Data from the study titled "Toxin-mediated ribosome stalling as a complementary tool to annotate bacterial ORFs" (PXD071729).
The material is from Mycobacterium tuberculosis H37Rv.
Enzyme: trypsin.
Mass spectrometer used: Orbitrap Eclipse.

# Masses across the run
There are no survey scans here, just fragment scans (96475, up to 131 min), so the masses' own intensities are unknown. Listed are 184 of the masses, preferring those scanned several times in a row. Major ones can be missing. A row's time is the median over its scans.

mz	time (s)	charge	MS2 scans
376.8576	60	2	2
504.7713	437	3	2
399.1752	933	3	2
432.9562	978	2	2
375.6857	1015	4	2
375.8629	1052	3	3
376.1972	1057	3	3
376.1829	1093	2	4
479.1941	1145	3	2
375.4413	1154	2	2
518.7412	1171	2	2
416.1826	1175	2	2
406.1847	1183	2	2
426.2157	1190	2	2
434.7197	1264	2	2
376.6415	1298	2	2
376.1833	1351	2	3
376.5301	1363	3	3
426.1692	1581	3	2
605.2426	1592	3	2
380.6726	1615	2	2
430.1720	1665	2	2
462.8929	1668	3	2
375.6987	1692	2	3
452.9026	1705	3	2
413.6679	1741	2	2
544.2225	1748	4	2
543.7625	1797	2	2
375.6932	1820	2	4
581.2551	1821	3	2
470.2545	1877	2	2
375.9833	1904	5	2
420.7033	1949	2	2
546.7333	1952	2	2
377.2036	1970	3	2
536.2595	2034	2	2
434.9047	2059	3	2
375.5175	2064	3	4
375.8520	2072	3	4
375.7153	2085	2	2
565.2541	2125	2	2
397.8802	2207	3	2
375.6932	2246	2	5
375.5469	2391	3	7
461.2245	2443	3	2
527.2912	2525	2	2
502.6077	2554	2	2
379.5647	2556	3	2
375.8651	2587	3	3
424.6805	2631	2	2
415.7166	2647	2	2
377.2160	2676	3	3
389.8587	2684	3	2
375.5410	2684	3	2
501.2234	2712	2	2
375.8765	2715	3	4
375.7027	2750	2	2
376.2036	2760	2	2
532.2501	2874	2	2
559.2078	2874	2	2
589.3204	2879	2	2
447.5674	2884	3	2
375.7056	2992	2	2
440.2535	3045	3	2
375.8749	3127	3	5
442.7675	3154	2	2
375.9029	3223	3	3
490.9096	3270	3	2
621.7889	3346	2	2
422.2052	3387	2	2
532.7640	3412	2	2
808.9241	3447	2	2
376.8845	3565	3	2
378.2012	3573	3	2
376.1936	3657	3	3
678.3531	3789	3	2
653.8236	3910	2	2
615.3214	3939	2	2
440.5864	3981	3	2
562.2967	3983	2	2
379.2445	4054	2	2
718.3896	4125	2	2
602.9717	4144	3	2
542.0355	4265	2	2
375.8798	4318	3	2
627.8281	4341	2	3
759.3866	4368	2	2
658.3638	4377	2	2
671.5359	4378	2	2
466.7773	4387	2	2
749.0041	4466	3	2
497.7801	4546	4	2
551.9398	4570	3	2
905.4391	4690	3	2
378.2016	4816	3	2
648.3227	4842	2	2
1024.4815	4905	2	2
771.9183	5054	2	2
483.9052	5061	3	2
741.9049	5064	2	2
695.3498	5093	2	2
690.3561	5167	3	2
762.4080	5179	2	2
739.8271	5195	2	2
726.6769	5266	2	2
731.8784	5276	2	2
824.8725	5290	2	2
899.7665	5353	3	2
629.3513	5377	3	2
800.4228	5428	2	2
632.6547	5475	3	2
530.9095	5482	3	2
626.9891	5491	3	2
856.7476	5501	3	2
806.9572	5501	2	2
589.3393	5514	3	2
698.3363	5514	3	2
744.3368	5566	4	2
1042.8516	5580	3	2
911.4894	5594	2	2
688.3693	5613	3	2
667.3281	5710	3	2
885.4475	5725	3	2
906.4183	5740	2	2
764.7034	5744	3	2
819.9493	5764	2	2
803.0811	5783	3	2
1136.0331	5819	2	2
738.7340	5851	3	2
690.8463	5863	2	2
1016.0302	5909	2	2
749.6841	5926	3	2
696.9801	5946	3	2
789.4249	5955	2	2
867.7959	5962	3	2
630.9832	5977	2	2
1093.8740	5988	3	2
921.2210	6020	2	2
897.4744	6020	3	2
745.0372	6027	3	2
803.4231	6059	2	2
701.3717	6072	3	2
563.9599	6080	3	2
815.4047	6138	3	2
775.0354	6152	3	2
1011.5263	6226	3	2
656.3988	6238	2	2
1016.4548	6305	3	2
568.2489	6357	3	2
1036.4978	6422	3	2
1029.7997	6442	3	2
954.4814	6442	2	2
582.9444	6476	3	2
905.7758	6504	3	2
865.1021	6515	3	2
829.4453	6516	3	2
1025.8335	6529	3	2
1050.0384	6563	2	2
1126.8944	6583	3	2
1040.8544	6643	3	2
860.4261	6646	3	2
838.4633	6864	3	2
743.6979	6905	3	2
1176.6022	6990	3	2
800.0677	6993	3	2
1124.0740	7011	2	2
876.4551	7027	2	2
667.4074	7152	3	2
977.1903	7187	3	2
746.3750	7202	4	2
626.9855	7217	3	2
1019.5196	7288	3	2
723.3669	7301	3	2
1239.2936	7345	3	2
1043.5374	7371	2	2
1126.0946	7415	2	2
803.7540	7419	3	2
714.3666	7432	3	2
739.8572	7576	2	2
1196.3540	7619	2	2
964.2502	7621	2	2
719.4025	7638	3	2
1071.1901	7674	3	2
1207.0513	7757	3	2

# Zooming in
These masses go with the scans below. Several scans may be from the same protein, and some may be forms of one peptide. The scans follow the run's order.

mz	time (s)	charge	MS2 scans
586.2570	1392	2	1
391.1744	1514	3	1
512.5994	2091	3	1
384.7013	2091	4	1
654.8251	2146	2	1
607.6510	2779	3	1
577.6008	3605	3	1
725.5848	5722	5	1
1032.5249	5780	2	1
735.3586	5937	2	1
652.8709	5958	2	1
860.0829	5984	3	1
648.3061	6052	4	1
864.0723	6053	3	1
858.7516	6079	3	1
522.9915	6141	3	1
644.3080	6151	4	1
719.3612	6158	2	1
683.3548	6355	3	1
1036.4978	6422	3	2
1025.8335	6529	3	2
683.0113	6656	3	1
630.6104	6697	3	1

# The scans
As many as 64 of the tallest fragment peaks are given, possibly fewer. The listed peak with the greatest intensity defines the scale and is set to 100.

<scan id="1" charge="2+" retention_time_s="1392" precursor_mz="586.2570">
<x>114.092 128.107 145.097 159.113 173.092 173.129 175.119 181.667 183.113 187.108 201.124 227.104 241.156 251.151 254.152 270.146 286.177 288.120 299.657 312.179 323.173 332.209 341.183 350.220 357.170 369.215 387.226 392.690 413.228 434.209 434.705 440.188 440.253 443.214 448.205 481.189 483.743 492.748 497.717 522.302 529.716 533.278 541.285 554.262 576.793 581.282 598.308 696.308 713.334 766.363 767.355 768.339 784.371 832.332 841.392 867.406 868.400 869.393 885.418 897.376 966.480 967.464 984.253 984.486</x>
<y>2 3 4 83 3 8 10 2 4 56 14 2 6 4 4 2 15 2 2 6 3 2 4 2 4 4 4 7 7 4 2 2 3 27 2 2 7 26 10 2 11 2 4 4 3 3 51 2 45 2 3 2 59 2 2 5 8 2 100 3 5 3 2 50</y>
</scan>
Candidate: LPEEHDEM[+15.9949]R [0.90]
Source protein: Probable acyl-CoA dehydrogenase FadE25 (fadE25, P9WQG1)
Peak labels: 175.12 is y1+, 832.33 is y6+, 481.19 is y7++, 529.72 is y8++, 897.38 is y7-CH4SO+, 497.72 is y8-CH4SO++
Looks chimeric with: SVVTADGQTHR/2 at m/z 585.80, with 187.11 is b2+, 286.18 is b3+, 312.18 is y2+, 387.23 is b4+, 413.23 is y3+, 541.29 is y4+, 598.31 is y5+, 713.33 is y6+, 784.37 is y7+, 885.42 is y8+, 984.49 is y9+

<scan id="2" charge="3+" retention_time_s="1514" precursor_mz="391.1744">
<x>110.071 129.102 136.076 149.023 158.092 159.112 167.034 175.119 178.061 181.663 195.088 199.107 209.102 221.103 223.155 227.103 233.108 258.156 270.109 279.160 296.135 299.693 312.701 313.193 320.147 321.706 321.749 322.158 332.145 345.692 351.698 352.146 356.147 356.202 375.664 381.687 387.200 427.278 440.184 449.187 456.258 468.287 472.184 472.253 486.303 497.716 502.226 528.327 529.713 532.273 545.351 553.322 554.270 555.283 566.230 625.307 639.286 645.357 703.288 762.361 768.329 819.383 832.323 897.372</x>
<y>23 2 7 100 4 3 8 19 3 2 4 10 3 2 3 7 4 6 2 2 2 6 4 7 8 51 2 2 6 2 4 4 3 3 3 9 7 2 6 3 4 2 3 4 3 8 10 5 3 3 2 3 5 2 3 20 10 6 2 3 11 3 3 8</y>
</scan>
The same neutral mass as scan 1, in a different charge state, but 2 min later. The peaks in common include that scan's y1+, y6+ and y8++.
Candidate: LPEEHDEM[+15.9949]R [0.90]
Source protein: Probable acyl-CoA dehydrogenase FadE25 (fadE25, P9WQG1)
Peak labels: 175.12 is y1+, 322.16 is y2+, 566.23 is y4+, 703.29 is y5+, 352.15 is y5++, 832.32 is y6+, 529.71 is y8++, 158.09 is y1-NH3+, 258.16 is y2-CH4SO+, 387.20 is y3-CH4SO+, 502.23 is y4-CH4SO+, 639.29 is y5-CH4SO+, 320.15 is y5-CH4SO++, 768.33 is y6-CH4SO+, 897.37 is y7-CH4SO+, 472.18 is y7-H2O++, 497.72 is y8-CH4SO++, 110.07 is immonium H

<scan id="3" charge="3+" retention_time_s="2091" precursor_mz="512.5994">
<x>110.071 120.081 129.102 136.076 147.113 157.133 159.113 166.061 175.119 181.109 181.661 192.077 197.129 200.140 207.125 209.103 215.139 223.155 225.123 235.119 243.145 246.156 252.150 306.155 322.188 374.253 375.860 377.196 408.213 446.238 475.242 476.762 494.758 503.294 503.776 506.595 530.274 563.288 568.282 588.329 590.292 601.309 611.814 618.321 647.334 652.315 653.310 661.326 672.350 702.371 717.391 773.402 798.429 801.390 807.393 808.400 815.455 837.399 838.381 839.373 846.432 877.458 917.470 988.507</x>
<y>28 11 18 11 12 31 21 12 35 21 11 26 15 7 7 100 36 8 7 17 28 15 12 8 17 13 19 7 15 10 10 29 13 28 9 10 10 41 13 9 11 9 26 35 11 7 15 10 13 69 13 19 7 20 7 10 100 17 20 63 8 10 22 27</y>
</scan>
Candidate: EIAPHAAEVDEKAR [0.99]
Source protein: Probable acyl-CoA dehydrogenase FadE25 (fadE25, P9WQG1)
Peak labels: 175.12 is y1+, 246.16 is y2+, 374.25 is y3+, 503.29 is y4+, 252.15 is y4++, 618.32 is y5+, 717.39 is y6+, 846.43 is y7+, 917.47 is y8+, 988.51 is y9+, 494.76 is y9++, 563.29 is y10++, 611.81 is y11++, 408.21 is y11+++, 647.33 is y12++, 243.15 is y4-H2O++, 225.12 is b2-H2O+, 530.27 is b5-H2O+, 601.31 is b6-H2O+, 672.35 is b7-H2O+, 801.39 is b8-H2O+, 215.14 is a2+, 506.60 is precursor-H2O+++, 306.16 is internal APH, 377.20 is internal APHA, 110.07 is immonium H

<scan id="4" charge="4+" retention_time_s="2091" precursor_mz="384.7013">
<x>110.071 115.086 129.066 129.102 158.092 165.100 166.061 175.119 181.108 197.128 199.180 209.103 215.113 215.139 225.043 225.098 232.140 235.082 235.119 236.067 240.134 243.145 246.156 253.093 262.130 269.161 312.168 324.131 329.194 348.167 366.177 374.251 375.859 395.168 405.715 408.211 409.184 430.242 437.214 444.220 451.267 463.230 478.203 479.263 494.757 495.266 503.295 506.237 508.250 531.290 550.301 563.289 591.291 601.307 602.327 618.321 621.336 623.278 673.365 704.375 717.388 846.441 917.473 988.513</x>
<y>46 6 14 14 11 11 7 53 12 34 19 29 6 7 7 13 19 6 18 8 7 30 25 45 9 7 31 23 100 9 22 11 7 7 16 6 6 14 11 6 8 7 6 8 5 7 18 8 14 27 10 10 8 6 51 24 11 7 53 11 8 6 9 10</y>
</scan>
The same neutral mass as scan 3, in a different charge state and at about the same time. Shared peaks include scan 3's y5+, y6+, y7+, y8+, y9+, y9++, y10++ and y11+++.
Candidate: EIAPHAAEVDEKAR [0.99]
Source protein: Probable acyl-CoA dehydrogenase FadE25 (fadE25, P9WQG1)
Peak labels: 175.12 is y1+, 246.16 is y2+, 374.25 is y3+, 503.30 is y4+, 618.32 is y5+, 717.39 is y6+, 846.44 is y7+, 917.47 is y8+, 988.51 is y9+, 494.76 is y9++, 563.29 is y10++, 375.86 is y10+++, 408.21 is y11+++, 158.09 is y1-NH3+, 243.15 is y4-H2O++, 601.31 is b6-H2O+, 508.25 is b10-H2O++, 215.14 is a2+, 409.18 is internal HAAE, 506.24 is internal PHAAE, 110.07 is immonium H
Looks chimeric with: LLDHAATTPGR/3 at m/z 384.54, with 232.14 is y2+, 329.19 is y3+, 430.24 is y4+, 479.26 is b4+, 531.29 is y5+, 550.30 is b5+, 602.33 is y6+, 621.34 is b6+, 673.37 is y7+

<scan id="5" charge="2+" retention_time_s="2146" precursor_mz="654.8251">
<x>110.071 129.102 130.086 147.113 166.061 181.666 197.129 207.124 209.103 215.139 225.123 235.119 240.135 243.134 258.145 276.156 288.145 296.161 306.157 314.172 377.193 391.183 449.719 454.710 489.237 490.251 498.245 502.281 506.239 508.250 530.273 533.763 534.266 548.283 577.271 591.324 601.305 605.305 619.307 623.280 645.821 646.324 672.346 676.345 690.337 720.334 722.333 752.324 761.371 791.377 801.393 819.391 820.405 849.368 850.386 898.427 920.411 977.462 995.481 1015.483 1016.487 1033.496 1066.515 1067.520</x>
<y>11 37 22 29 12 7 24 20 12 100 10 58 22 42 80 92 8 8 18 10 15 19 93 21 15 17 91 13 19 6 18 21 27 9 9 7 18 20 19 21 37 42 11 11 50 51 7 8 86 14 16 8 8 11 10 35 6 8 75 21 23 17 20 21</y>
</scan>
Relative to scan 4, the neutral mass is about 227.14 Da lighter. Shifted by that mass: scan 4's y3+ to 147.11 (y1+ here), y4+ to 276.16 (y2+ here), y5+ to 391.18 (y3+ here), y6+ to 490.25 (y4+ here), y8+ to 690.34 (y6+ here).
Candidate: EIAPHAAEVDEK [0.99]
Source protein: Probable acyl-CoA dehydrogenase FadE25 (fadE25, P9WQG1)
Peak labels: 147.11 is y1+, 276.16 is y2+, 391.18 is y3+, 490.25 is y4+, 690.34 is y6+, 761.37 is y7+, 898.43 is y8+, 449.72 is y8++, 995.48 is y9+, 498.25 is y9++, 1066.52 is y10+, 533.76 is y10++, 243.13 is b2+, 314.17 is b3+, 548.28 is b5+, 1033.50 is b10+, 129.10 is y1-H2O+, 130.09 is y1-NH3+, 258.15 is y2-H2O+, 977.46 is y9-H2O+, 489.24 is y9-H2O++, 225.12 is b2-H2O+, 296.16 is b3-H2O+, 530.27 is b5-H2O+, 601.31 is b6-H2O+, 672.35 is b7-H2O+, 801.39 is b8-H2O+, 1015.48 is b10-H2O+, 508.25 is b10-H2O++, 215.14 is a2+, 645.82 is precursor-H2O++, 207.12 is internal PH-CO, 209.10 is internal HA, 235.12 is internal PH, 306.16 is internal APH, 377.19 is internal APHA, 506.24 is internal PHAAE, 605.31 is internal PHAAEV, 110.07 is immonium H, 534.27 is y10++ isotope, 646.32 is precursor-H2O++ isotope, 1016.49 is b10-H2O+ isotope, 1067.52 is y10+ isotope

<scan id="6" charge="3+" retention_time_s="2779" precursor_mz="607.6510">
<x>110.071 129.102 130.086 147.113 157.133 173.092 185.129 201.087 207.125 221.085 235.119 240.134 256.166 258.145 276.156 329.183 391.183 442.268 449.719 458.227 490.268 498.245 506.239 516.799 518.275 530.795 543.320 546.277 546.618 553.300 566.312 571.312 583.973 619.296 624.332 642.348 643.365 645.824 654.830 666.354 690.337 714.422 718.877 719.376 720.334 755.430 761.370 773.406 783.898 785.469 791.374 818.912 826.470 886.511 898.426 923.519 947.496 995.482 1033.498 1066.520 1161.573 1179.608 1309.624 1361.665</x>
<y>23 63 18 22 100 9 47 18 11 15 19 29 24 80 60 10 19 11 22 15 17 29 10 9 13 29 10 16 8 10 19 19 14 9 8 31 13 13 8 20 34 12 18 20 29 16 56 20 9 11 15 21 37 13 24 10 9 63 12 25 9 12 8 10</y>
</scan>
Against scan 5, the neutral mass is about 512.30 Da heavier. The peaks in common include that scan's y3+, y6+, y7+, y8+, y8++, y9+, y9++ and y10+. Moved by the same mass: that scan's b2+ to 755.43 (b7+ here), b3+ to 826.47 (b8+ here).
Candidate: ALAEKEIAPHAAEVDEK [0.99]
Source protein: Probable acyl-CoA dehydrogenase FadE25 (fadE25, P9WQG1)
Peak labels: 147.11 is y1+, 276.16 is y2+, 391.18 is y3+, 619.30 is y5+, 690.34 is y6+, 761.37 is y7+, 898.43 is y8+, 449.72 is y8++, 995.48 is y9+, 498.25 is y9++, 1066.52 is y10+, 1179.61 is y11+, 654.83 is y12++, 718.88 is y13++, 818.91 is y15++, 546.28 is y15+++, 583.97 is y16+++, 185.13 is b2+, 256.17 is b3+, 642.35 is b6+, 755.43 is b7+, 826.47 is b8+, 923.52 is b9+, 530.80 is b10++, 566.31 is b11++, 666.35 is b13++, 773.41 is b15++, 129.10 is y1-H2O+, 130.09 is y1-NH3+, 258.15 is y2-H2O+, 645.82 is y12-H2O++, 624.33 is b6-H2O+, 157.13 is a2+, 173.09 is internal AE-CO, 201.09 is internal AE, 207.13 is internal PH-CO, 235.12 is internal PH, 329.18 is internal AEK, 442.27 is internal LAEK, 458.23 is internal AEKE, 506.24 is internal PHAAE, 110.07 is immonium H, 719.38 is y13++ isotope

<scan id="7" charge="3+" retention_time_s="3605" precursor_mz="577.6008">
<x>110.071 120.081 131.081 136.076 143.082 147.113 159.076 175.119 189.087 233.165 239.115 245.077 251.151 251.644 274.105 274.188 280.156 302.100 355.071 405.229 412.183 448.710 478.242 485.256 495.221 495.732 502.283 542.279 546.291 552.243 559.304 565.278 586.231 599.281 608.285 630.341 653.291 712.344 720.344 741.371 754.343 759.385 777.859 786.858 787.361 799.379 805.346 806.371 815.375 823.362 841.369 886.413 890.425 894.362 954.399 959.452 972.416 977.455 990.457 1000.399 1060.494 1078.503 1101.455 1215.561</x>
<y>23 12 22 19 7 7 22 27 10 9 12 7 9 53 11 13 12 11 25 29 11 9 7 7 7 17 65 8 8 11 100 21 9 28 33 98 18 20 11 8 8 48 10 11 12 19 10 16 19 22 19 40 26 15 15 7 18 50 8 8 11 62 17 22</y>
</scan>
Candidate: TGDEIHTSMEAGPMVR [0.99]
Source protein: Malate synthase G (glcB, P9WK17)
Peak labels: 175.12 is y1+, 274.19 is y2+, 405.23 is y3+, 502.28 is y4+, 251.64 is y4++, 559.30 is y5+, 280.16 is y5++, 630.34 is y6+, 759.39 is y7+, 890.43 is y8+, 977.46 is y9+, 1078.50 is y10+, 1215.56 is y11+, 608.29 is y11++, 786.86 is y14++, 815.38 is y15++, 159.08 is b2+, 274.11 is b3+, 653.29 is b6+, 754.34 is b7+, 841.37 is b8+, 972.42 is b9+, 1101.46 is b10+, 485.26 is y4-NH3+, 542.28 is y5-NH3+, 741.37 is y7-H2O+, 959.45 is y9-H2O+, 1060.49 is y10-H2O+, 599.28 is y11-H2O++, 720.34 is y13-H2O++, 777.86 is y14-H2O++, 806.37 is y15-H2O++, 823.36 is b8-H2O+, 412.18 is b8-H2O++, 954.40 is b9-H2O+, 131.08 is a2+, 189.09 is internal TS, 239.12 is internal HT, 245.08 is internal DE, 251.15 is internal IH, 302.10 is internal GDE, 495.22 is internal DEIH, 110.07 is immonium H, 787.36 is y14++ isotope

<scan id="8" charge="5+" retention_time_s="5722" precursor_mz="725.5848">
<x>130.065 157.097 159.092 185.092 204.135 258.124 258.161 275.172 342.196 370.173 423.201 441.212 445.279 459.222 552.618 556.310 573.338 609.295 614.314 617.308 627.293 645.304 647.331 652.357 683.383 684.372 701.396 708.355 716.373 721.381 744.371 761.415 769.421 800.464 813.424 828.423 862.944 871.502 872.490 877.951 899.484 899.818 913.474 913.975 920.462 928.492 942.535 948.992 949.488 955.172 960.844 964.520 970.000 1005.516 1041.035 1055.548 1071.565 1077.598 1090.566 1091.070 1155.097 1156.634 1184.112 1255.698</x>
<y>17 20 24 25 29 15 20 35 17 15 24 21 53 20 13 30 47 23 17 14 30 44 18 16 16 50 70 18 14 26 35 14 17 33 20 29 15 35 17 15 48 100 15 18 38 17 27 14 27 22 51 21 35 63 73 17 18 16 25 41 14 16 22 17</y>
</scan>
Candidate: AGASTAWVPSPTAATLHALHYHQVDVAAVQQGLAGK [0.90]
Source protein: Malate synthase G (glcB, P9WK17)
Peak labels: 204.14 is y2+, 275.17 is y3+, 445.28 is y5+, 573.34 is y6+, 701.40 is y7+, 800.46 is y8+, 871.50 is y9+, 942.54 is y10+, 1156.63 is y12+, 1255.70 is y13+, 1071.57 is y20++, 899.48 is y26+++, 928.49 is y27+++, 960.84 is y28+++, 459.22 is b6+, 645.30 is b7+, 744.37 is b8+, 556.31 is y6-NH3+, 684.37 is y7-NH3+, 683.38 is y14-H2O++, 370.17 is b5-H2O+, 441.21 is b6-H2O+, 627.29 is b7-H2O+, 617.31 is a7+, 716.37 is a8+, 157.10 is internal PS-CO, 185.09 is internal PS, 258.12 is internal AW, 159.09 is immonium W, 899.82 is y26+++ isotope

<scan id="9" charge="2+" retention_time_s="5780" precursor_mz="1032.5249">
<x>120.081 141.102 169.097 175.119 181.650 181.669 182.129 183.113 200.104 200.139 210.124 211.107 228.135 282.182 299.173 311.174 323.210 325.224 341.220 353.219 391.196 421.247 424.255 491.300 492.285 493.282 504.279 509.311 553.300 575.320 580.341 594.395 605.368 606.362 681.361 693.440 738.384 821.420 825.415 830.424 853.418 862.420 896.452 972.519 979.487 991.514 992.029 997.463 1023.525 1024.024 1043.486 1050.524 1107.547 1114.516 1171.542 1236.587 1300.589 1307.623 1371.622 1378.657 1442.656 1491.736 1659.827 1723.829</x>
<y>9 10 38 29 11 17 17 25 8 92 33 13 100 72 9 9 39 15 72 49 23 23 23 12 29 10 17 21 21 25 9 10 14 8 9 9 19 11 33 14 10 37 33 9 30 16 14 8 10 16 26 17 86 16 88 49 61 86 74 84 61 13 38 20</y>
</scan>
Candidate: QVLPALAAEGAM[+15.9949]ASYALSER [0.99]
Source protein: Probable acyl-CoA dehydrogenase FadE25 (fadE25, P9WQG1)
Peak labels: 175.12 is y1+, 391.20 is y3+, 504.28 is y4+, 575.32 is y5+, 738.38 is y6+, 825.42 is y7+, 896.45 is y8+, 1043.49 is y9+, 1114.52 is y10+, 1171.54 is y11+, 1300.59 is y12+, 1371.62 is y13+, 1442.66 is y14+, 1723.83 is y17+, 862.42 is y17++, 228.14 is b2+, 341.22 is b3+, 509.31 is b5+, 693.44 is b7+, 979.49 is y9-CH4SO+, 1050.52 is y10-CH4SO+, 1107.55 is y11-CH4SO+, 1236.59 is y12-CH4SO+, 1307.62 is y13-CH4SO+, 1378.66 is y14-CH4SO+, 830.42 is y17-CH4SO++, 853.42 is y17-H2O++, 210.12 is b2-H2O+, 211.11 is b2-NH3+, 323.21 is b3-H2O+, 421.25 is b4-NH3+, 491.30 is b5-H2O+, 492.29 is b5-NH3+, 605.37 is b6-NH3+, 200.14 is a2+, 1023.53 is precursor-H2O++, 1024.02 is precursor-NH3++, 141.10 is internal PA-CO, 169.10 is internal PA, 282.18 is internal LPA, 353.22 is internal PALA, 424.26 is internal PALAA, 553.30 is internal PALAAE

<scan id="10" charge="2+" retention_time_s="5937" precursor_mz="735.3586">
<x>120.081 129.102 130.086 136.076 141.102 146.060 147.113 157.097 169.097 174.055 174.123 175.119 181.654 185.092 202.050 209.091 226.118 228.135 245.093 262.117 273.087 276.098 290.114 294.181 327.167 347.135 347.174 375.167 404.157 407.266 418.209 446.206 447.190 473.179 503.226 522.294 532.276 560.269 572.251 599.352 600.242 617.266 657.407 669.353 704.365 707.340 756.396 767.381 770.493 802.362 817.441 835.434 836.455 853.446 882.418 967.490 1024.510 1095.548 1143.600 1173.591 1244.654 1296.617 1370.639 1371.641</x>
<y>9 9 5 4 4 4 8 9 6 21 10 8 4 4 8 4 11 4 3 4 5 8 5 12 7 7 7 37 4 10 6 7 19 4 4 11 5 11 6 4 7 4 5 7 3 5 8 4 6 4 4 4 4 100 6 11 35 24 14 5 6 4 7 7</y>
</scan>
Candidate: VGW[+31.9898]AGNPSFDLFK [0.90]
Source protein: Probable acyl-CoA dehydrogenase FadE25 (fadE25, P9WQG1)
Peak labels: 147.11 is y1+, 294.18 is y2+, 407.27 is y3+, 522.29 is y4+, 756.40 is y6+, 853.45 is y7+, 967.49 is y8+, 1024.51 is y9+, 1095.55 is y10+, 1370.64 is y12+, 157.10 is b2+, 375.17 is b3+, 446.21 is b4+, 503.23 is b5+, 617.27 is b6+, 130.09 is y1-NH3+, 835.43 is y7-H2O+, 600.24 is b6-NH3+, 129.10 is a2+, 347.17 is a3+, 418.21 is a4+, 185.09 is internal PS, 262.12 is internal W[+31.9898]A-CO, 276.10 is internal GW[+31.9898], 290.11 is internal W[+31.9898]A, 347.14 is internal GW[+31.9898]A, 404.16 is internal GW[+31.9898]AG, 447.19 is internal PSFD, 560.27 is internal PSFDL, 707.34 is internal PSFDLF, 120.08 is immonium F, 1371.64 is y12+ isotope

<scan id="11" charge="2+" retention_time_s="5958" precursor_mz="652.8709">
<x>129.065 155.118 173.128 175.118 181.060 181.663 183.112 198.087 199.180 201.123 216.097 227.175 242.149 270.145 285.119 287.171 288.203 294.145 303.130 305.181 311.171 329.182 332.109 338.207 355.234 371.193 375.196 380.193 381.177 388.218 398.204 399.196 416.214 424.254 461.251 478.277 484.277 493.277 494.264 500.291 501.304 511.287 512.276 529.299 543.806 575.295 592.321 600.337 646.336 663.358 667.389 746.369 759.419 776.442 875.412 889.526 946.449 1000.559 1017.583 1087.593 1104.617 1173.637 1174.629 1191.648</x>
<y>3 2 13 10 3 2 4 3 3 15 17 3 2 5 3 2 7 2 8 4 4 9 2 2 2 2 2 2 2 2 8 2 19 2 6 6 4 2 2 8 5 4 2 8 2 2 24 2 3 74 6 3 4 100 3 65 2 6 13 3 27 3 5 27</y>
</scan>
Candidate: ISSQLLANW[+3.9949]LR [0.90]
Source protein: Malate synthase G (glcB, P9WK17)
Peak labels: 175.12 is y1+, 288.20 is y2+, 478.28 is y3+, 592.32 is y4+, 663.36 is y5+, 776.44 is y6+, 889.53 is y7+, 1017.58 is y8+, 1104.62 is y9+, 1191.65 is y10+, 201.12 is b2+, 416.21 is b4+, 529.30 is b5+, 461.25 is y3-NH3+, 575.30 is y4-NH3+, 646.34 is y5-NH3+, 759.42 is y6-NH3+, 1000.56 is y8-NH3+, 1087.59 is y9-NH3+, 543.81 is y9-H2O++, 1173.64 is y10-H2O+, 1174.63 is y10-NH3+, 183.11 is b2-H2O+, 270.15 is b3-H2O+, 398.20 is b4-H2O+, 511.29 is b5-H2O+, 512.28 is b5-NH3+, 173.13 is a2+, 388.22 is a4+, 501.30 is a5+, 198.09 is internal SQ-H2O, 199.18 is internal LL-CO, 216.10 is internal SQ, 227.18 is internal LL, 242.15 is internal QL, 285.12 is internal SSQ-H2O, 303.13 is internal SSQ, 311.17 is internal SQL-H2O, 329.18 is internal SQL, 355.23 is internal QLL

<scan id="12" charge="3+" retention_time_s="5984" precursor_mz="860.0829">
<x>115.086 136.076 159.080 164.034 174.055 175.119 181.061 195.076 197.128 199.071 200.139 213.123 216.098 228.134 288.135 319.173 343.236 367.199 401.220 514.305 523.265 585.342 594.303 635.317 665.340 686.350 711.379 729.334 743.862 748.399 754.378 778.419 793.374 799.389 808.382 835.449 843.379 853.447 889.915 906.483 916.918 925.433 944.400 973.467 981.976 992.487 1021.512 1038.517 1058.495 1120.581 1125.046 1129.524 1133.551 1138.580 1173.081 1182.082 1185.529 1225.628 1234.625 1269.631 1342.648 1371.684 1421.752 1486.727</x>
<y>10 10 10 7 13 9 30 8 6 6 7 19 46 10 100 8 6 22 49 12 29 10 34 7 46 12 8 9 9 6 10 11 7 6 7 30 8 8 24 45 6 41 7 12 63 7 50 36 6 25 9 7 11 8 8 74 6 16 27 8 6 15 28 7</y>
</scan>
Candidate: SQPW[+3.9949]ILAYEDHNVDAGLAAGFSGR [0.90]
Source protein: Malate synthase G (glcB, P9WK17)
Peak labels: 175.12 is y1+, 319.17 is y3+, 523.27 is y5+, 594.30 is y6+, 665.34 is y7+, 778.42 is y8+, 835.45 is y9+, 906.48 is y10+, 1021.51 is y11+, 1120.58 is y12+, 1234.63 is y13+, 1371.68 is y14+, 686.35 is y14++, 743.86 is y15++, 808.38 is y16++, 889.92 is y17++, 925.43 is y18++, 981.98 is y19++, 1038.52 is y20++, 1133.55 is y21++, 1182.08 is y22++, 216.10 is b2+, 916.92 is y18-NH3++, 973.47 is y19-NH3++, 1125.05 is y21-NH3++, 1173.08 is y22-H2O++, 199.07 is b2-NH3+, 288.14 is internal PW[+3.9949], 401.22 is internal PW[+3.9949]I, 514.31 is internal PW[+3.9949]IL, 585.34 is internal PW[+3.9949]ILA, 136.08 is immonium Y

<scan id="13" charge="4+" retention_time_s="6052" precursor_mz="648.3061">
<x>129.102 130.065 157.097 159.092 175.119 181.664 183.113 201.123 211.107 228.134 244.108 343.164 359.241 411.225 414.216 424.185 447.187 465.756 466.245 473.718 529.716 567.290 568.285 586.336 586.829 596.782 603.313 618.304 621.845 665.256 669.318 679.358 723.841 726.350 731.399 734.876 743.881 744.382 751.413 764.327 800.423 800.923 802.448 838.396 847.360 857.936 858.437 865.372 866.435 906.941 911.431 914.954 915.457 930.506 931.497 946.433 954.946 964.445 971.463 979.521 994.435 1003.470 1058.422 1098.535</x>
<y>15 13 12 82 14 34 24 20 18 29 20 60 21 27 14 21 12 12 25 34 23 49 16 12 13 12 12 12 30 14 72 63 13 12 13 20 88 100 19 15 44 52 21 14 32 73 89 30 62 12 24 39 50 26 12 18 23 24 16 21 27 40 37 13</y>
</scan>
Candidate: VGWAGNPSFDLFKLPEEHDEM[+15.9949]R [0.90]
Source protein: Probable acyl-CoA dehydrogenase FadE25 (fadE25, P9WQG1)
Peak labels: 175.12 is y1+, 1058.42 is y8+, 529.72 is y8++, 723.84 is y11++, 911.43 is y14++, 954.95 is y15++, 1003.47 is y16++, 669.32 is y16+++, 157.10 is b2+, 414.22 is b4+, 946.43 is y15-NH3++, 129.10 is a2+, 447.19 is internal PSFD, 159.09 is immonium W
Looks chimeric with: EHPDDAVTVLDALTYAGR/3 at m/z 648.32, with 466.25 is y4+, 567.29 is y5+, 665.26 is b6+, 751.41 is y7+, 764.33 is b7+, 865.37 is b8+, 866.44 is y8+, 964.45 is b9+, 979.52 is y9+

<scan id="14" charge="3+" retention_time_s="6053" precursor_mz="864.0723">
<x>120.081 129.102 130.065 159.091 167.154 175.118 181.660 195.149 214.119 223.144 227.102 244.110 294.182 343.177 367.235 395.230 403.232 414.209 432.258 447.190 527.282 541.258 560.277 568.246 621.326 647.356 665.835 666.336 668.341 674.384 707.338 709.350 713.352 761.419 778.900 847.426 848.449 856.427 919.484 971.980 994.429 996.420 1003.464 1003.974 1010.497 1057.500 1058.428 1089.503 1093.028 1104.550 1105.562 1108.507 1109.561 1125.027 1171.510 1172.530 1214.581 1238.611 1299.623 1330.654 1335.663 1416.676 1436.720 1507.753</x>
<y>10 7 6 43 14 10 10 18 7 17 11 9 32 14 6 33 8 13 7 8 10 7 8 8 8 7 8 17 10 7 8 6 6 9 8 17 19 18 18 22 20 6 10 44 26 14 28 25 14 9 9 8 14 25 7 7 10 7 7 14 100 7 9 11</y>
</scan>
The same neutral mass as scan 13, at another charge and at about the same time. Shared peaks include that scan's b4+, y1+, y8+ and y16++.
Candidate: VGWAGNPSFDLFKLPEEHDEM[+15.9949]R [0.90]
Source protein: Probable acyl-CoA dehydrogenase FadE25 (fadE25, P9WQG1)
Peak labels: 175.12 is y1+, 1058.43 is y8+, 1171.51 is y9+, 1299.62 is y10+, 1003.46 is y16++, 343.18 is b3+, 414.21 is b4+, 994.43 is y8-CH4SO+, 568.25 is b6-NH3+, 1003.97 is b18-H2O++, 129.10 is a2+, 447.19 is internal PSFD, 707.34 is internal PSFDLF, 120.08 is immonium F, 159.09 is immonium W
Looks chimeric with: AAAAELADWM[+15.9949]QSPEGQASSLESIGR/3 at m/z 864.41, with 214.12 is b3+, 432.26 is y4+, 527.28 is b6+, 674.38 is y6+, 713.35 is b8+, 761.42 is y7+, 848.45 is y8+, 919.48 is y9+, 1330.65 is y13+

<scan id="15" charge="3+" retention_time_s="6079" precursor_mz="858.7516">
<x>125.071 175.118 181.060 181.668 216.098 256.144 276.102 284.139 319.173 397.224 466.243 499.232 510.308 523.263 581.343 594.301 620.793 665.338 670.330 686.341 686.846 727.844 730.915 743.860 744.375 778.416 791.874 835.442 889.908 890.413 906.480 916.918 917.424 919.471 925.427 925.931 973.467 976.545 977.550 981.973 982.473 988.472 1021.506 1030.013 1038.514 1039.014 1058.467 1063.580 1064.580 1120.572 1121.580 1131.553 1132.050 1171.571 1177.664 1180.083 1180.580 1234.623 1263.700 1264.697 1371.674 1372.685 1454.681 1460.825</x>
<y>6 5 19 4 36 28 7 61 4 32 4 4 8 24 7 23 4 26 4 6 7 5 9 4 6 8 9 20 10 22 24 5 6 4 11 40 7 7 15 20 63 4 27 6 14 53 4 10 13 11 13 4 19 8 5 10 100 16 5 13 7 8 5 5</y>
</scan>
Against scan 12, the neutral mass is about 3.99 Da lighter. Recurring here: that scan's y13+, y14+, y14++, y15++, y17++, y18++, y19++ and y20++. Moved by the same mass, divided by the ion's charge: that scan's y21++ to 1131.55, y22++ to 1180.08.
Candidate: SQPWILAYEDHNVDAGLAAGFSGR [0.99]
Source protein: Malate synthase G (glcB, P9WK17)
Peak labels: 175.12 is y1+, 319.17 is y3+, 466.24 is y4+, 523.26 is y5+, 594.30 is y6+, 665.34 is y7+, 778.42 is y8+, 835.44 is y9+, 906.48 is y10+, 1021.51 is y11+, 1120.57 is y12+, 1234.62 is y13+, 1371.67 is y14+, 686.34 is y14++, 743.86 is y15++, 889.91 is y17++, 925.43 is y18++, 981.97 is y19++, 1038.51 is y20++, 1131.55 is y21++, 1180.08 is y22++, 216.10 is b2+, 499.23 is b4+, 1454.68 is b12+, 727.84 is b12++, 916.92 is y18-NH3++, 973.47 is y19-NH3++, 1030.01 is y20-NH3++, 1171.57 is y22-NH3++, 890.41 is b16-NH3++, 982.47 is b18-NH3++, 256.14 is internal PW-CO, 284.14 is internal PW, 397.22 is internal PWI, 510.31 is internal PWIL, 581.34 is internal PWILA, 686.85 is y14++ isotope, 917.42 is y18-NH3++ isotope, 1121.58 is y12+ isotope, 1372.69 is y14+ isotope

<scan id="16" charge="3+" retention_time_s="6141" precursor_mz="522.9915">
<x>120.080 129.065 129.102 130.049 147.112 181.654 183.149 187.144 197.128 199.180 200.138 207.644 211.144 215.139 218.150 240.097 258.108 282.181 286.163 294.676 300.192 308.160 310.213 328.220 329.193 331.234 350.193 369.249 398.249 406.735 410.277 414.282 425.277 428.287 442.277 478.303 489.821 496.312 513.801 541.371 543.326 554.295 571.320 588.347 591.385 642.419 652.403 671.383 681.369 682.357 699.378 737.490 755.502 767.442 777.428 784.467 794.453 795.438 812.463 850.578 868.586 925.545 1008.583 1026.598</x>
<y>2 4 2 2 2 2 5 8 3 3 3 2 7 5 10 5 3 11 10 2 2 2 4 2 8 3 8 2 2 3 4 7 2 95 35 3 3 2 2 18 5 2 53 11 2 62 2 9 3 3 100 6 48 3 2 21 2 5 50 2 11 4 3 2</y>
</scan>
Candidate: RATIEQLLTIPLAK [0.99]
Source protein: Malate synthase G (glcB, P9WK17)
Peak labels: 147.11 is y1+, 218.15 is y2+, 331.23 is y3+, 428.29 is y4+, 541.37 is y5+, 642.42 is y6+, 755.50 is y7+, 868.59 is y8+, 329.19 is b3+, 442.28 is b4+, 571.32 is b5+, 286.16 is b5++, 699.38 is b6+, 350.19 is b6++, 812.46 is b7+, 406.74 is b7++, 925.55 is b8+, 1026.60 is b9+, 513.80 is b9++, 129.10 is y1-H2O+, 200.14 is y2-H2O+, 410.28 is y4-H2O+, 737.49 is y7-H2O+, 369.25 is y7-H2O++, 850.58 is y8-H2O+, 489.82 is y9-H2O++, 554.30 is b5-NH3+, 681.37 is b6-H2O+, 682.36 is b6-NH3+, 794.45 is b7-H2O+, 795.44 is b7-NH3+, 1008.58 is b9-H2O+, 414.28 is a4+, 543.33 is a5+, 671.38 is a6+, 784.47 is a7+, 183.15 is internal IP-CO, 187.14 is internal TI-CO, 197.13 is internal TI-H2O, 211.14 is internal IP, 215.14 is internal TI, 240.10 is internal EQ-H2O, 258.11 is internal EQ, 282.18 is internal PLA, 310.21 is internal LLT-H2O, 328.22 is internal LLT, 425.28 is internal LTIP

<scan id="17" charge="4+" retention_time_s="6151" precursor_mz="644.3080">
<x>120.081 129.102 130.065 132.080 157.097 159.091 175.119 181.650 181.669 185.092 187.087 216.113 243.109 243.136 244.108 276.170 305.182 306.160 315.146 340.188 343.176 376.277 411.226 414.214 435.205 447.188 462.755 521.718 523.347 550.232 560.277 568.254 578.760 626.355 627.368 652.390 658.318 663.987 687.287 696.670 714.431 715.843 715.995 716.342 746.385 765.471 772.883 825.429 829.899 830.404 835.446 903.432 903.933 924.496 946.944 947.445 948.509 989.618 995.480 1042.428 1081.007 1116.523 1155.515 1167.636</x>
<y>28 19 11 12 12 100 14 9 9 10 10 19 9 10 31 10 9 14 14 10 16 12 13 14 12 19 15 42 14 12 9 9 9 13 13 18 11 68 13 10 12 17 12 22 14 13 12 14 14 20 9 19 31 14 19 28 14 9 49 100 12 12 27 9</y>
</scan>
Relative to scan 14, this peptide measures about 15.99 Da lighter. The peaks in common include that scan's b3+, b4+ and y1+. Shifted by that mass, divided by the ion's charge: that scan's y8+ to 1042.43, y9+ to 1155.52, y16++ to 995.48.
Candidate: VGWAGNPSFDLFKLPEEHDEMR [0.99]
Source protein: Probable acyl-CoA dehydrogenase FadE25 (fadE25, P9WQG1)
Peak labels: 175.12 is y1+, 306.16 is y2+, 435.21 is y3+, 550.23 is y4+, 687.29 is y5+, 1042.43 is y8+, 521.72 is y8++, 1155.52 is y9+, 715.84 is y11++, 829.90 is y13++, 903.43 is y14++, 946.94 is y15++, 995.48 is y16++, 663.99 is y16+++, 1081.01 is y18++, 1116.52 is y19++, 157.10 is b2+, 343.18 is b3+, 414.21 is b4+, 568.25 is b6-NH3+, 129.10 is a2+, 185.09 is internal PS, 216.11 is internal GW-CO, 243.11 is internal AGN, 244.11 is internal GW, 276.17 is internal FK, 315.15 is internal GWA, 340.19 is internal LPE, 447.19 is internal PSFD, 560.28 is internal PSFDL, 120.08 is immonium F, 159.09 is immonium W, 716.34 is y11++ isotope, 830.40 is y13++ isotope, 903.93 is y14++ isotope, 947.45 is y15++ isotope

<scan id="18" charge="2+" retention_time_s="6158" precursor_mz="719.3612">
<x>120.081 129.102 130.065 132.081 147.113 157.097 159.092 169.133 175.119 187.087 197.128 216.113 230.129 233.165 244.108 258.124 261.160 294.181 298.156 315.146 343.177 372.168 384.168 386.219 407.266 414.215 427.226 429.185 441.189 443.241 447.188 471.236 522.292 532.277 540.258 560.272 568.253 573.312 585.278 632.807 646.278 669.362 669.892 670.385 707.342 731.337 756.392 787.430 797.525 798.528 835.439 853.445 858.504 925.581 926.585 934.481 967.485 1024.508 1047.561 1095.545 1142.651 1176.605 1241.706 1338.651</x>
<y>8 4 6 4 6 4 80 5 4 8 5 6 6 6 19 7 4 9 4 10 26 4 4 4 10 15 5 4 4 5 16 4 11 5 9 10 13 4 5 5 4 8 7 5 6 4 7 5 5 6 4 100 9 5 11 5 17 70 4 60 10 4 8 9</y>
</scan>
Relative to scan 10, this peptide measures about 31.99 Da lighter. The peaks in common include scan 10's y2+, y3+, y4+, y6+, y7+, y8+, y9+ and y10+. Moved by the same mass: that scan's b3+ to 343.18, b4+ to 414.22, b5+ to 471.24, b6+ to 585.28, y12+ to 1338.65.
Candidate: VGWAGNPSFDLFK [0.99]
Source protein: Probable acyl-CoA dehydrogenase FadE25 (fadE25, P9WQG1)
Peak labels: 147.11 is y1+, 294.18 is y2+, 407.27 is y3+, 522.29 is y4+, 669.36 is y5+, 756.39 is y6+, 853.45 is y7+, 427.23 is y7++, 967.49 is y8+, 1024.51 is y9+, 1095.55 is y10+, 1338.65 is y12+, 157.10 is b2+, 343.18 is b3+, 414.22 is b4+, 471.24 is b5+, 585.28 is b6+, 835.44 is y7-H2O+, 632.81 is y11-NH3++, 568.25 is b6-NH3+, 129.10 is a2+, 386.22 is a4+, 443.24 is a5+, 216.11 is internal GW-CO, 230.13 is internal WA-CO, 233.17 is internal LF-CO, 244.11 is internal GW, 258.12 is internal WA, 261.16 is internal LF, 315.15 is internal GWA, 372.17 is internal GWAG, 429.19 is internal WAGN, 447.19 is internal PSFD, 560.27 is internal PSFDL, 707.34 is internal PSFDLF, 120.08 is immonium F, 159.09 is immonium W

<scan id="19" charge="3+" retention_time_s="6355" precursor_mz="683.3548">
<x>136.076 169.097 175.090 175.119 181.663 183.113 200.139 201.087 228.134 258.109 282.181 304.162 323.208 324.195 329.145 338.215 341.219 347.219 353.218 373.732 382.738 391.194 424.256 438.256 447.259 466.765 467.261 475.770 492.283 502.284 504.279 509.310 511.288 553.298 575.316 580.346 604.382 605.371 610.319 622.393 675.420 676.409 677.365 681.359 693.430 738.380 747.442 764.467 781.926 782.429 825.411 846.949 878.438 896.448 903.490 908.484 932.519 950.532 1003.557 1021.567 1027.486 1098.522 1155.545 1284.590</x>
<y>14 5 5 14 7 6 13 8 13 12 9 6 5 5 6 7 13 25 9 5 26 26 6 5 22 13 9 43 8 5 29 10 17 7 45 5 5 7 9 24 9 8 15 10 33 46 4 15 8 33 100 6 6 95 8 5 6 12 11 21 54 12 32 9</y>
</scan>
Against scan 9, this peptide measures about 15.99 Da lighter. Shared peaks include scan 9's b7+, y1+, y3+, y4+, y5+, y6+, y7+ and y8+. Moved by the same mass: that scan's y9+ to 1027.49, y10+ to 1098.52, y11+ to 1155.55, y12+ to 1284.59.
Candidate: QVLPALAAEGAMASYALSER [0.99]
Source protein: Probable acyl-CoA dehydrogenase FadE25 (fadE25, P9WQG1)
Peak labels: 175.12 is y1+, 304.16 is y2+, 391.19 is y3+, 504.28 is y4+, 575.32 is y5+, 738.38 is y6+, 825.41 is y7+, 896.45 is y8+, 1027.49 is y9+, 1098.52 is y10+, 1155.55 is y11+, 1284.59 is y12+, 228.13 is b2+, 341.22 is b3+, 509.31 is b5+, 622.39 is b6+, 693.43 is b7+, 764.47 is b8+, 950.53 is b10+, 1021.57 is b11+, 878.44 is y8-H2O+, 323.21 is b3-H2O+, 324.20 is b3-NH3+, 492.28 is b5-NH3+, 604.38 is b6-H2O+, 605.37 is b6-NH3+, 675.42 is b7-H2O+, 676.41 is b7-NH3+, 747.44 is b8-NH3+, 932.52 is b10-H2O+, 1003.56 is b11-H2O+, 200.14 is a2+, 169.10 is internal PA, 201.09 is internal AE, 258.11 is internal AEG, 282.18 is internal LPA, 329.15 is internal AAEG, 353.22 is internal PALA, 424.26 is internal PALAA, 553.30 is internal PALAAE, 136.08 is immonium Y

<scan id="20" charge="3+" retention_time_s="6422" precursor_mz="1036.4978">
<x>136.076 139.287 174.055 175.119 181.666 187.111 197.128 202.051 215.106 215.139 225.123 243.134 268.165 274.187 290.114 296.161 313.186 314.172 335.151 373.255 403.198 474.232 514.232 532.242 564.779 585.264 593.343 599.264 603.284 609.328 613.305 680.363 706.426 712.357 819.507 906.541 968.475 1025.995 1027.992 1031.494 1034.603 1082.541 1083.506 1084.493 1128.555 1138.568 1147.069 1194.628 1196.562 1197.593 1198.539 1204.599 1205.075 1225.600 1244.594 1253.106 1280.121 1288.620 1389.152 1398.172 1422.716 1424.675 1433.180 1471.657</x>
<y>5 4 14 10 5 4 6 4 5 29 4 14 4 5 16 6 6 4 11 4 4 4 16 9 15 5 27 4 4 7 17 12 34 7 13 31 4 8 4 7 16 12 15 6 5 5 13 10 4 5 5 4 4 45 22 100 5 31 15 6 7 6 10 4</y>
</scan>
Candidate: ELAW[+31.9898]APDEIREEVDNNC[+57.0215]QSILGYVVR [0.90]
Source protein: Malate synthase G (glcB, P9WK17)
Peak labels: 175.12 is y1+, 274.19 is y2+, 373.26 is y3+, 593.34 is y5+, 706.43 is y6+, 819.51 is y7+, 906.54 is y8+, 1034.60 is y9+, 1194.63 is y10+, 1422.72 is y12+, 1026.00 is y17++, 1082.54 is y18++, 1147.07 is y19++, 1253.11 is y21++, 1288.62 is y22++, 1433.18 is y24++, 243.13 is b2+, 314.17 is b3+, 532.24 is b4+, 603.28 is b5+, 1471.66 is b12+, 1138.57 is y19-NH3++, 1244.59 is y21-NH3++, 1280.12 is y22-NH3++, 1389.15 is y23-NH3++, 1424.68 is y24-NH3++, 225.12 is b2-H2O+, 296.16 is b3-H2O+, 514.23 is b4-H2O+, 585.26 is b5-H2O+, 1196.56 is b10-NH3+, 215.14 is a2+, 290.11 is internal AW[+31.9898], 403.20 is internal LAW[+31.9898], 474.23 is internal LAW[+31.9898]A, 136.08 is immonium Y

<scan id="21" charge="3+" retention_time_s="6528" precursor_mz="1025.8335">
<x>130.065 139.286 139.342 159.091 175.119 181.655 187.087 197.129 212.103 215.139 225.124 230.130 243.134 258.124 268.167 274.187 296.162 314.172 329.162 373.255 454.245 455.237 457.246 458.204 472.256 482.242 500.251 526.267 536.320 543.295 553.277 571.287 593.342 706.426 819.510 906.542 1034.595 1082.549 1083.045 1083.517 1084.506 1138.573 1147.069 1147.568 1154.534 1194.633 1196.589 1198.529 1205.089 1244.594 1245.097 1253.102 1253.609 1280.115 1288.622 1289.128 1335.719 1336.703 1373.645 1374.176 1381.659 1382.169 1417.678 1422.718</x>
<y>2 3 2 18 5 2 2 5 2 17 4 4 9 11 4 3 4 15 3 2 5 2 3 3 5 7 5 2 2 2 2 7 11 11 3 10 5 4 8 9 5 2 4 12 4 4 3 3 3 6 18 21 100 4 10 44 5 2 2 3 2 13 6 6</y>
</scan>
Relative to scan 20, this peptide measures about 31.99 Da lighter. Recurring here: scan 20's y8+, y9+, y10+, y12+, y18++, y19++, y21++ and y22++. Shifted by that mass: scan 20's b4+ to 500.25, b5+ to 571.29.
Candidate: ELAWAPDEIREEVDNNC[+57.0215]QSILGYVVR [0.99]
Source protein: Malate synthase G (glcB, P9WK17)
Peak labels: 175.12 is y1+, 274.19 is y2+, 373.26 is y3+, 536.32 is y4+, 593.34 is y5+, 706.43 is y6+, 819.51 is y7+, 906.54 is y8+, 1034.60 is y9+, 1194.63 is y10+, 1422.72 is y12+, 1082.55 is y18++, 1147.07 is y19++, 1253.10 is y21++, 1288.62 is y22++, 1381.66 is y23++, 243.13 is b2+, 314.17 is b3+, 500.25 is b4+, 571.29 is b5+, 1244.59 is y21-NH3++, 1280.12 is y22-NH3++, 225.12 is b2-H2O+, 296.16 is b3-H2O+, 482.24 is b4-H2O+, 553.28 is b5-H2O+, 215.14 is a2+, 472.26 is a4+, 543.30 is a5+, 230.13 is internal AW-CO, 258.12 is internal AW, 329.16 is internal AWA, 159.09 is immonium W, 1083.05 is y18++ isotope, 1147.57 is y19++ isotope, 1245.10 is y21-NH3++ isotope

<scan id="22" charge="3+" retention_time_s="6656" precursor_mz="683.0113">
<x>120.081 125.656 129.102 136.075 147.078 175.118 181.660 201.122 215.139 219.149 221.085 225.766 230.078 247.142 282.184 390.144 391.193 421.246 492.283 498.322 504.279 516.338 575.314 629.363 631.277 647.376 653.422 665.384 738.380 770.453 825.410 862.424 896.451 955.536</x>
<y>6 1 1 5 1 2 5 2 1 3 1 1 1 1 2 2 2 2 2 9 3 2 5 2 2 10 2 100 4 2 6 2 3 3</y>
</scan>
Relative to scan 9, this peptide measures about 17.02 Da lighter. Recurring here: scan 9's y1+, y3+, y4+, y5+, y6+, y7+, y8+ and y17++. Shifted by that mass: that scan's b5+ to 492.28.
Candidate: [-17.0265]-QVLPALAAEGAM[+15.9949]ASYALSER [0.99]
Source protein: Probable acyl-CoA dehydrogenase FadE25 (fadE25, P9WQG1)
Peak labels: 175.12 is y1+, 391.19 is y3+, 504.28 is y4+, 575.31 is y5+, 738.38 is y6+, 825.41 is y7+, 896.45 is y8+, 862.42 is y17++, 421.25 is b4+, 492.28 is b5+, 136.08 is immonium Y

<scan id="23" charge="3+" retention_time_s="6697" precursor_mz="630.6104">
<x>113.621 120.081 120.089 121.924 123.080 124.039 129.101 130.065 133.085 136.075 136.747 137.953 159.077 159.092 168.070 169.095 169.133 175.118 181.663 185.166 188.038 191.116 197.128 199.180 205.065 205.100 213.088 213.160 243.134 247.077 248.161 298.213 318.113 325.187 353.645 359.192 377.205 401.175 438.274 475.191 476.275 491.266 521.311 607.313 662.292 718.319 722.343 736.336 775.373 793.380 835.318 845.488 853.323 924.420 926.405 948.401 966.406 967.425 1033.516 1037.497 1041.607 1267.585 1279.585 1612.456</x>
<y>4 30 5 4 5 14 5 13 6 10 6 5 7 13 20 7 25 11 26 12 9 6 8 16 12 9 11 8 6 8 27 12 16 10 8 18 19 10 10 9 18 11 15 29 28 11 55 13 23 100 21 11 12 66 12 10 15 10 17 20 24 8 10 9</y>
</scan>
Candidate: GM[+15.9949]WTMTELMADMVETK [0.98]
Source protein: Malate synthase G (glcB, P9WK17)
Peak labels: 248.16 is y2+, 377.21 is y3+, 476.28 is y4+, 607.31 is y5+, 722.34 is y6+, 793.38 is y7+, 924.42 is y8+, 1037.50 is y9+, 1267.59 is y11+, 205.07 is b2+, 853.32 is b7+, 966.41 is b8+, 129.10 is y1-H2O+, 359.19 is y3-H2O+, 775.37 is y7-H2O+, 835.32 is b7-H2O+, 948.40 is b8-H2O+, 243.13 is internal EL, 247.08 is internal DM, 318.11 is internal MAD, 159.09 is immonium W

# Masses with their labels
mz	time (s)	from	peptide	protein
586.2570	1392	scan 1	LPEEHDEM[+15.9949]R	fadE25
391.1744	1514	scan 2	LPEEHDEM[+15.9949]R	fadE25
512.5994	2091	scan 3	EIAPHAAEVDEKAR	fadE25
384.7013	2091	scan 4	EIAPHAAEVDEKAR	fadE25
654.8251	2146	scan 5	EIAPHAAEVDEK	fadE25
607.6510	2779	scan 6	ALAEKEIAPHAAEVDEK	fadE25
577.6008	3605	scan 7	TGDEIHTSMEAGPMVR	glcB
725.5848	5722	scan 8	AGASTAWVPSPTAATLHALHYHQVDVAAVQQGLAGK	glcB
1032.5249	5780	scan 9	QVLPALAAEGAM[+15.9949]ASYALSER	fadE25
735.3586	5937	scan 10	VGW[+31.9898]AGNPSFDLFK	fadE25
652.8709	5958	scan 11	ISSQLLANW[+3.9949]LR	glcB
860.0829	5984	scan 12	SQPW[+3.9949]ILAYEDHNVDAGLAAGFSGR	glcB
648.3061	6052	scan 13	VGWAGNPSFDLFKLPEEHDEM[+15.9949]R	fadE25
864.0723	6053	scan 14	VGWAGNPSFDLFKLPEEHDEM[+15.9949]R	fadE25
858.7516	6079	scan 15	SQPWILAYEDHNVDAGLAAGFSGR	glcB
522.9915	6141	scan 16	RATIEQLLTIPLAK	glcB
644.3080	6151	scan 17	VGWAGNPSFDLFKLPEEHDEMR	fadE25
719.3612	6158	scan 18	VGWAGNPSFDLFK	fadE25
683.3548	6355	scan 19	QVLPALAAEGAMASYALSER	fadE25
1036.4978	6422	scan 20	ELAW[+31.9898]APDEIREEVDNNC[+57.0215]QSILGYVVR	glcB
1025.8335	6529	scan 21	ELAWAPDEIREEVDNNC[+57.0215]QSILGYVVR	glcB
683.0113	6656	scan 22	[-17.0265]-QVLPALAAEGAM[+15.9949]ASYALSER	fadE25
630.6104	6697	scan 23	GM[+15.9949]WTMTELMADMVETK	glcB

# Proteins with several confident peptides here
- Scans 1, 2, 3, 4, 5, 6, 9, 10, 13, 14, 17, 18, 19 and 22: 7 peptides of Probable acyl-CoA dehydrogenase FadE25 (fadE25, P9WQG1). These scans cover residues 2-23, 28-46 and 118-137 of its 389 residues.
- Scans 7, 8, 11, 12, 15, 16, 20, 21 and 23: 7 peptides of Malate synthase G (glcB, P9WK17). These scans cover residues 464-479, 485-508, 514-529, 535-570, 572-611 and 639-649 of its 741 residues.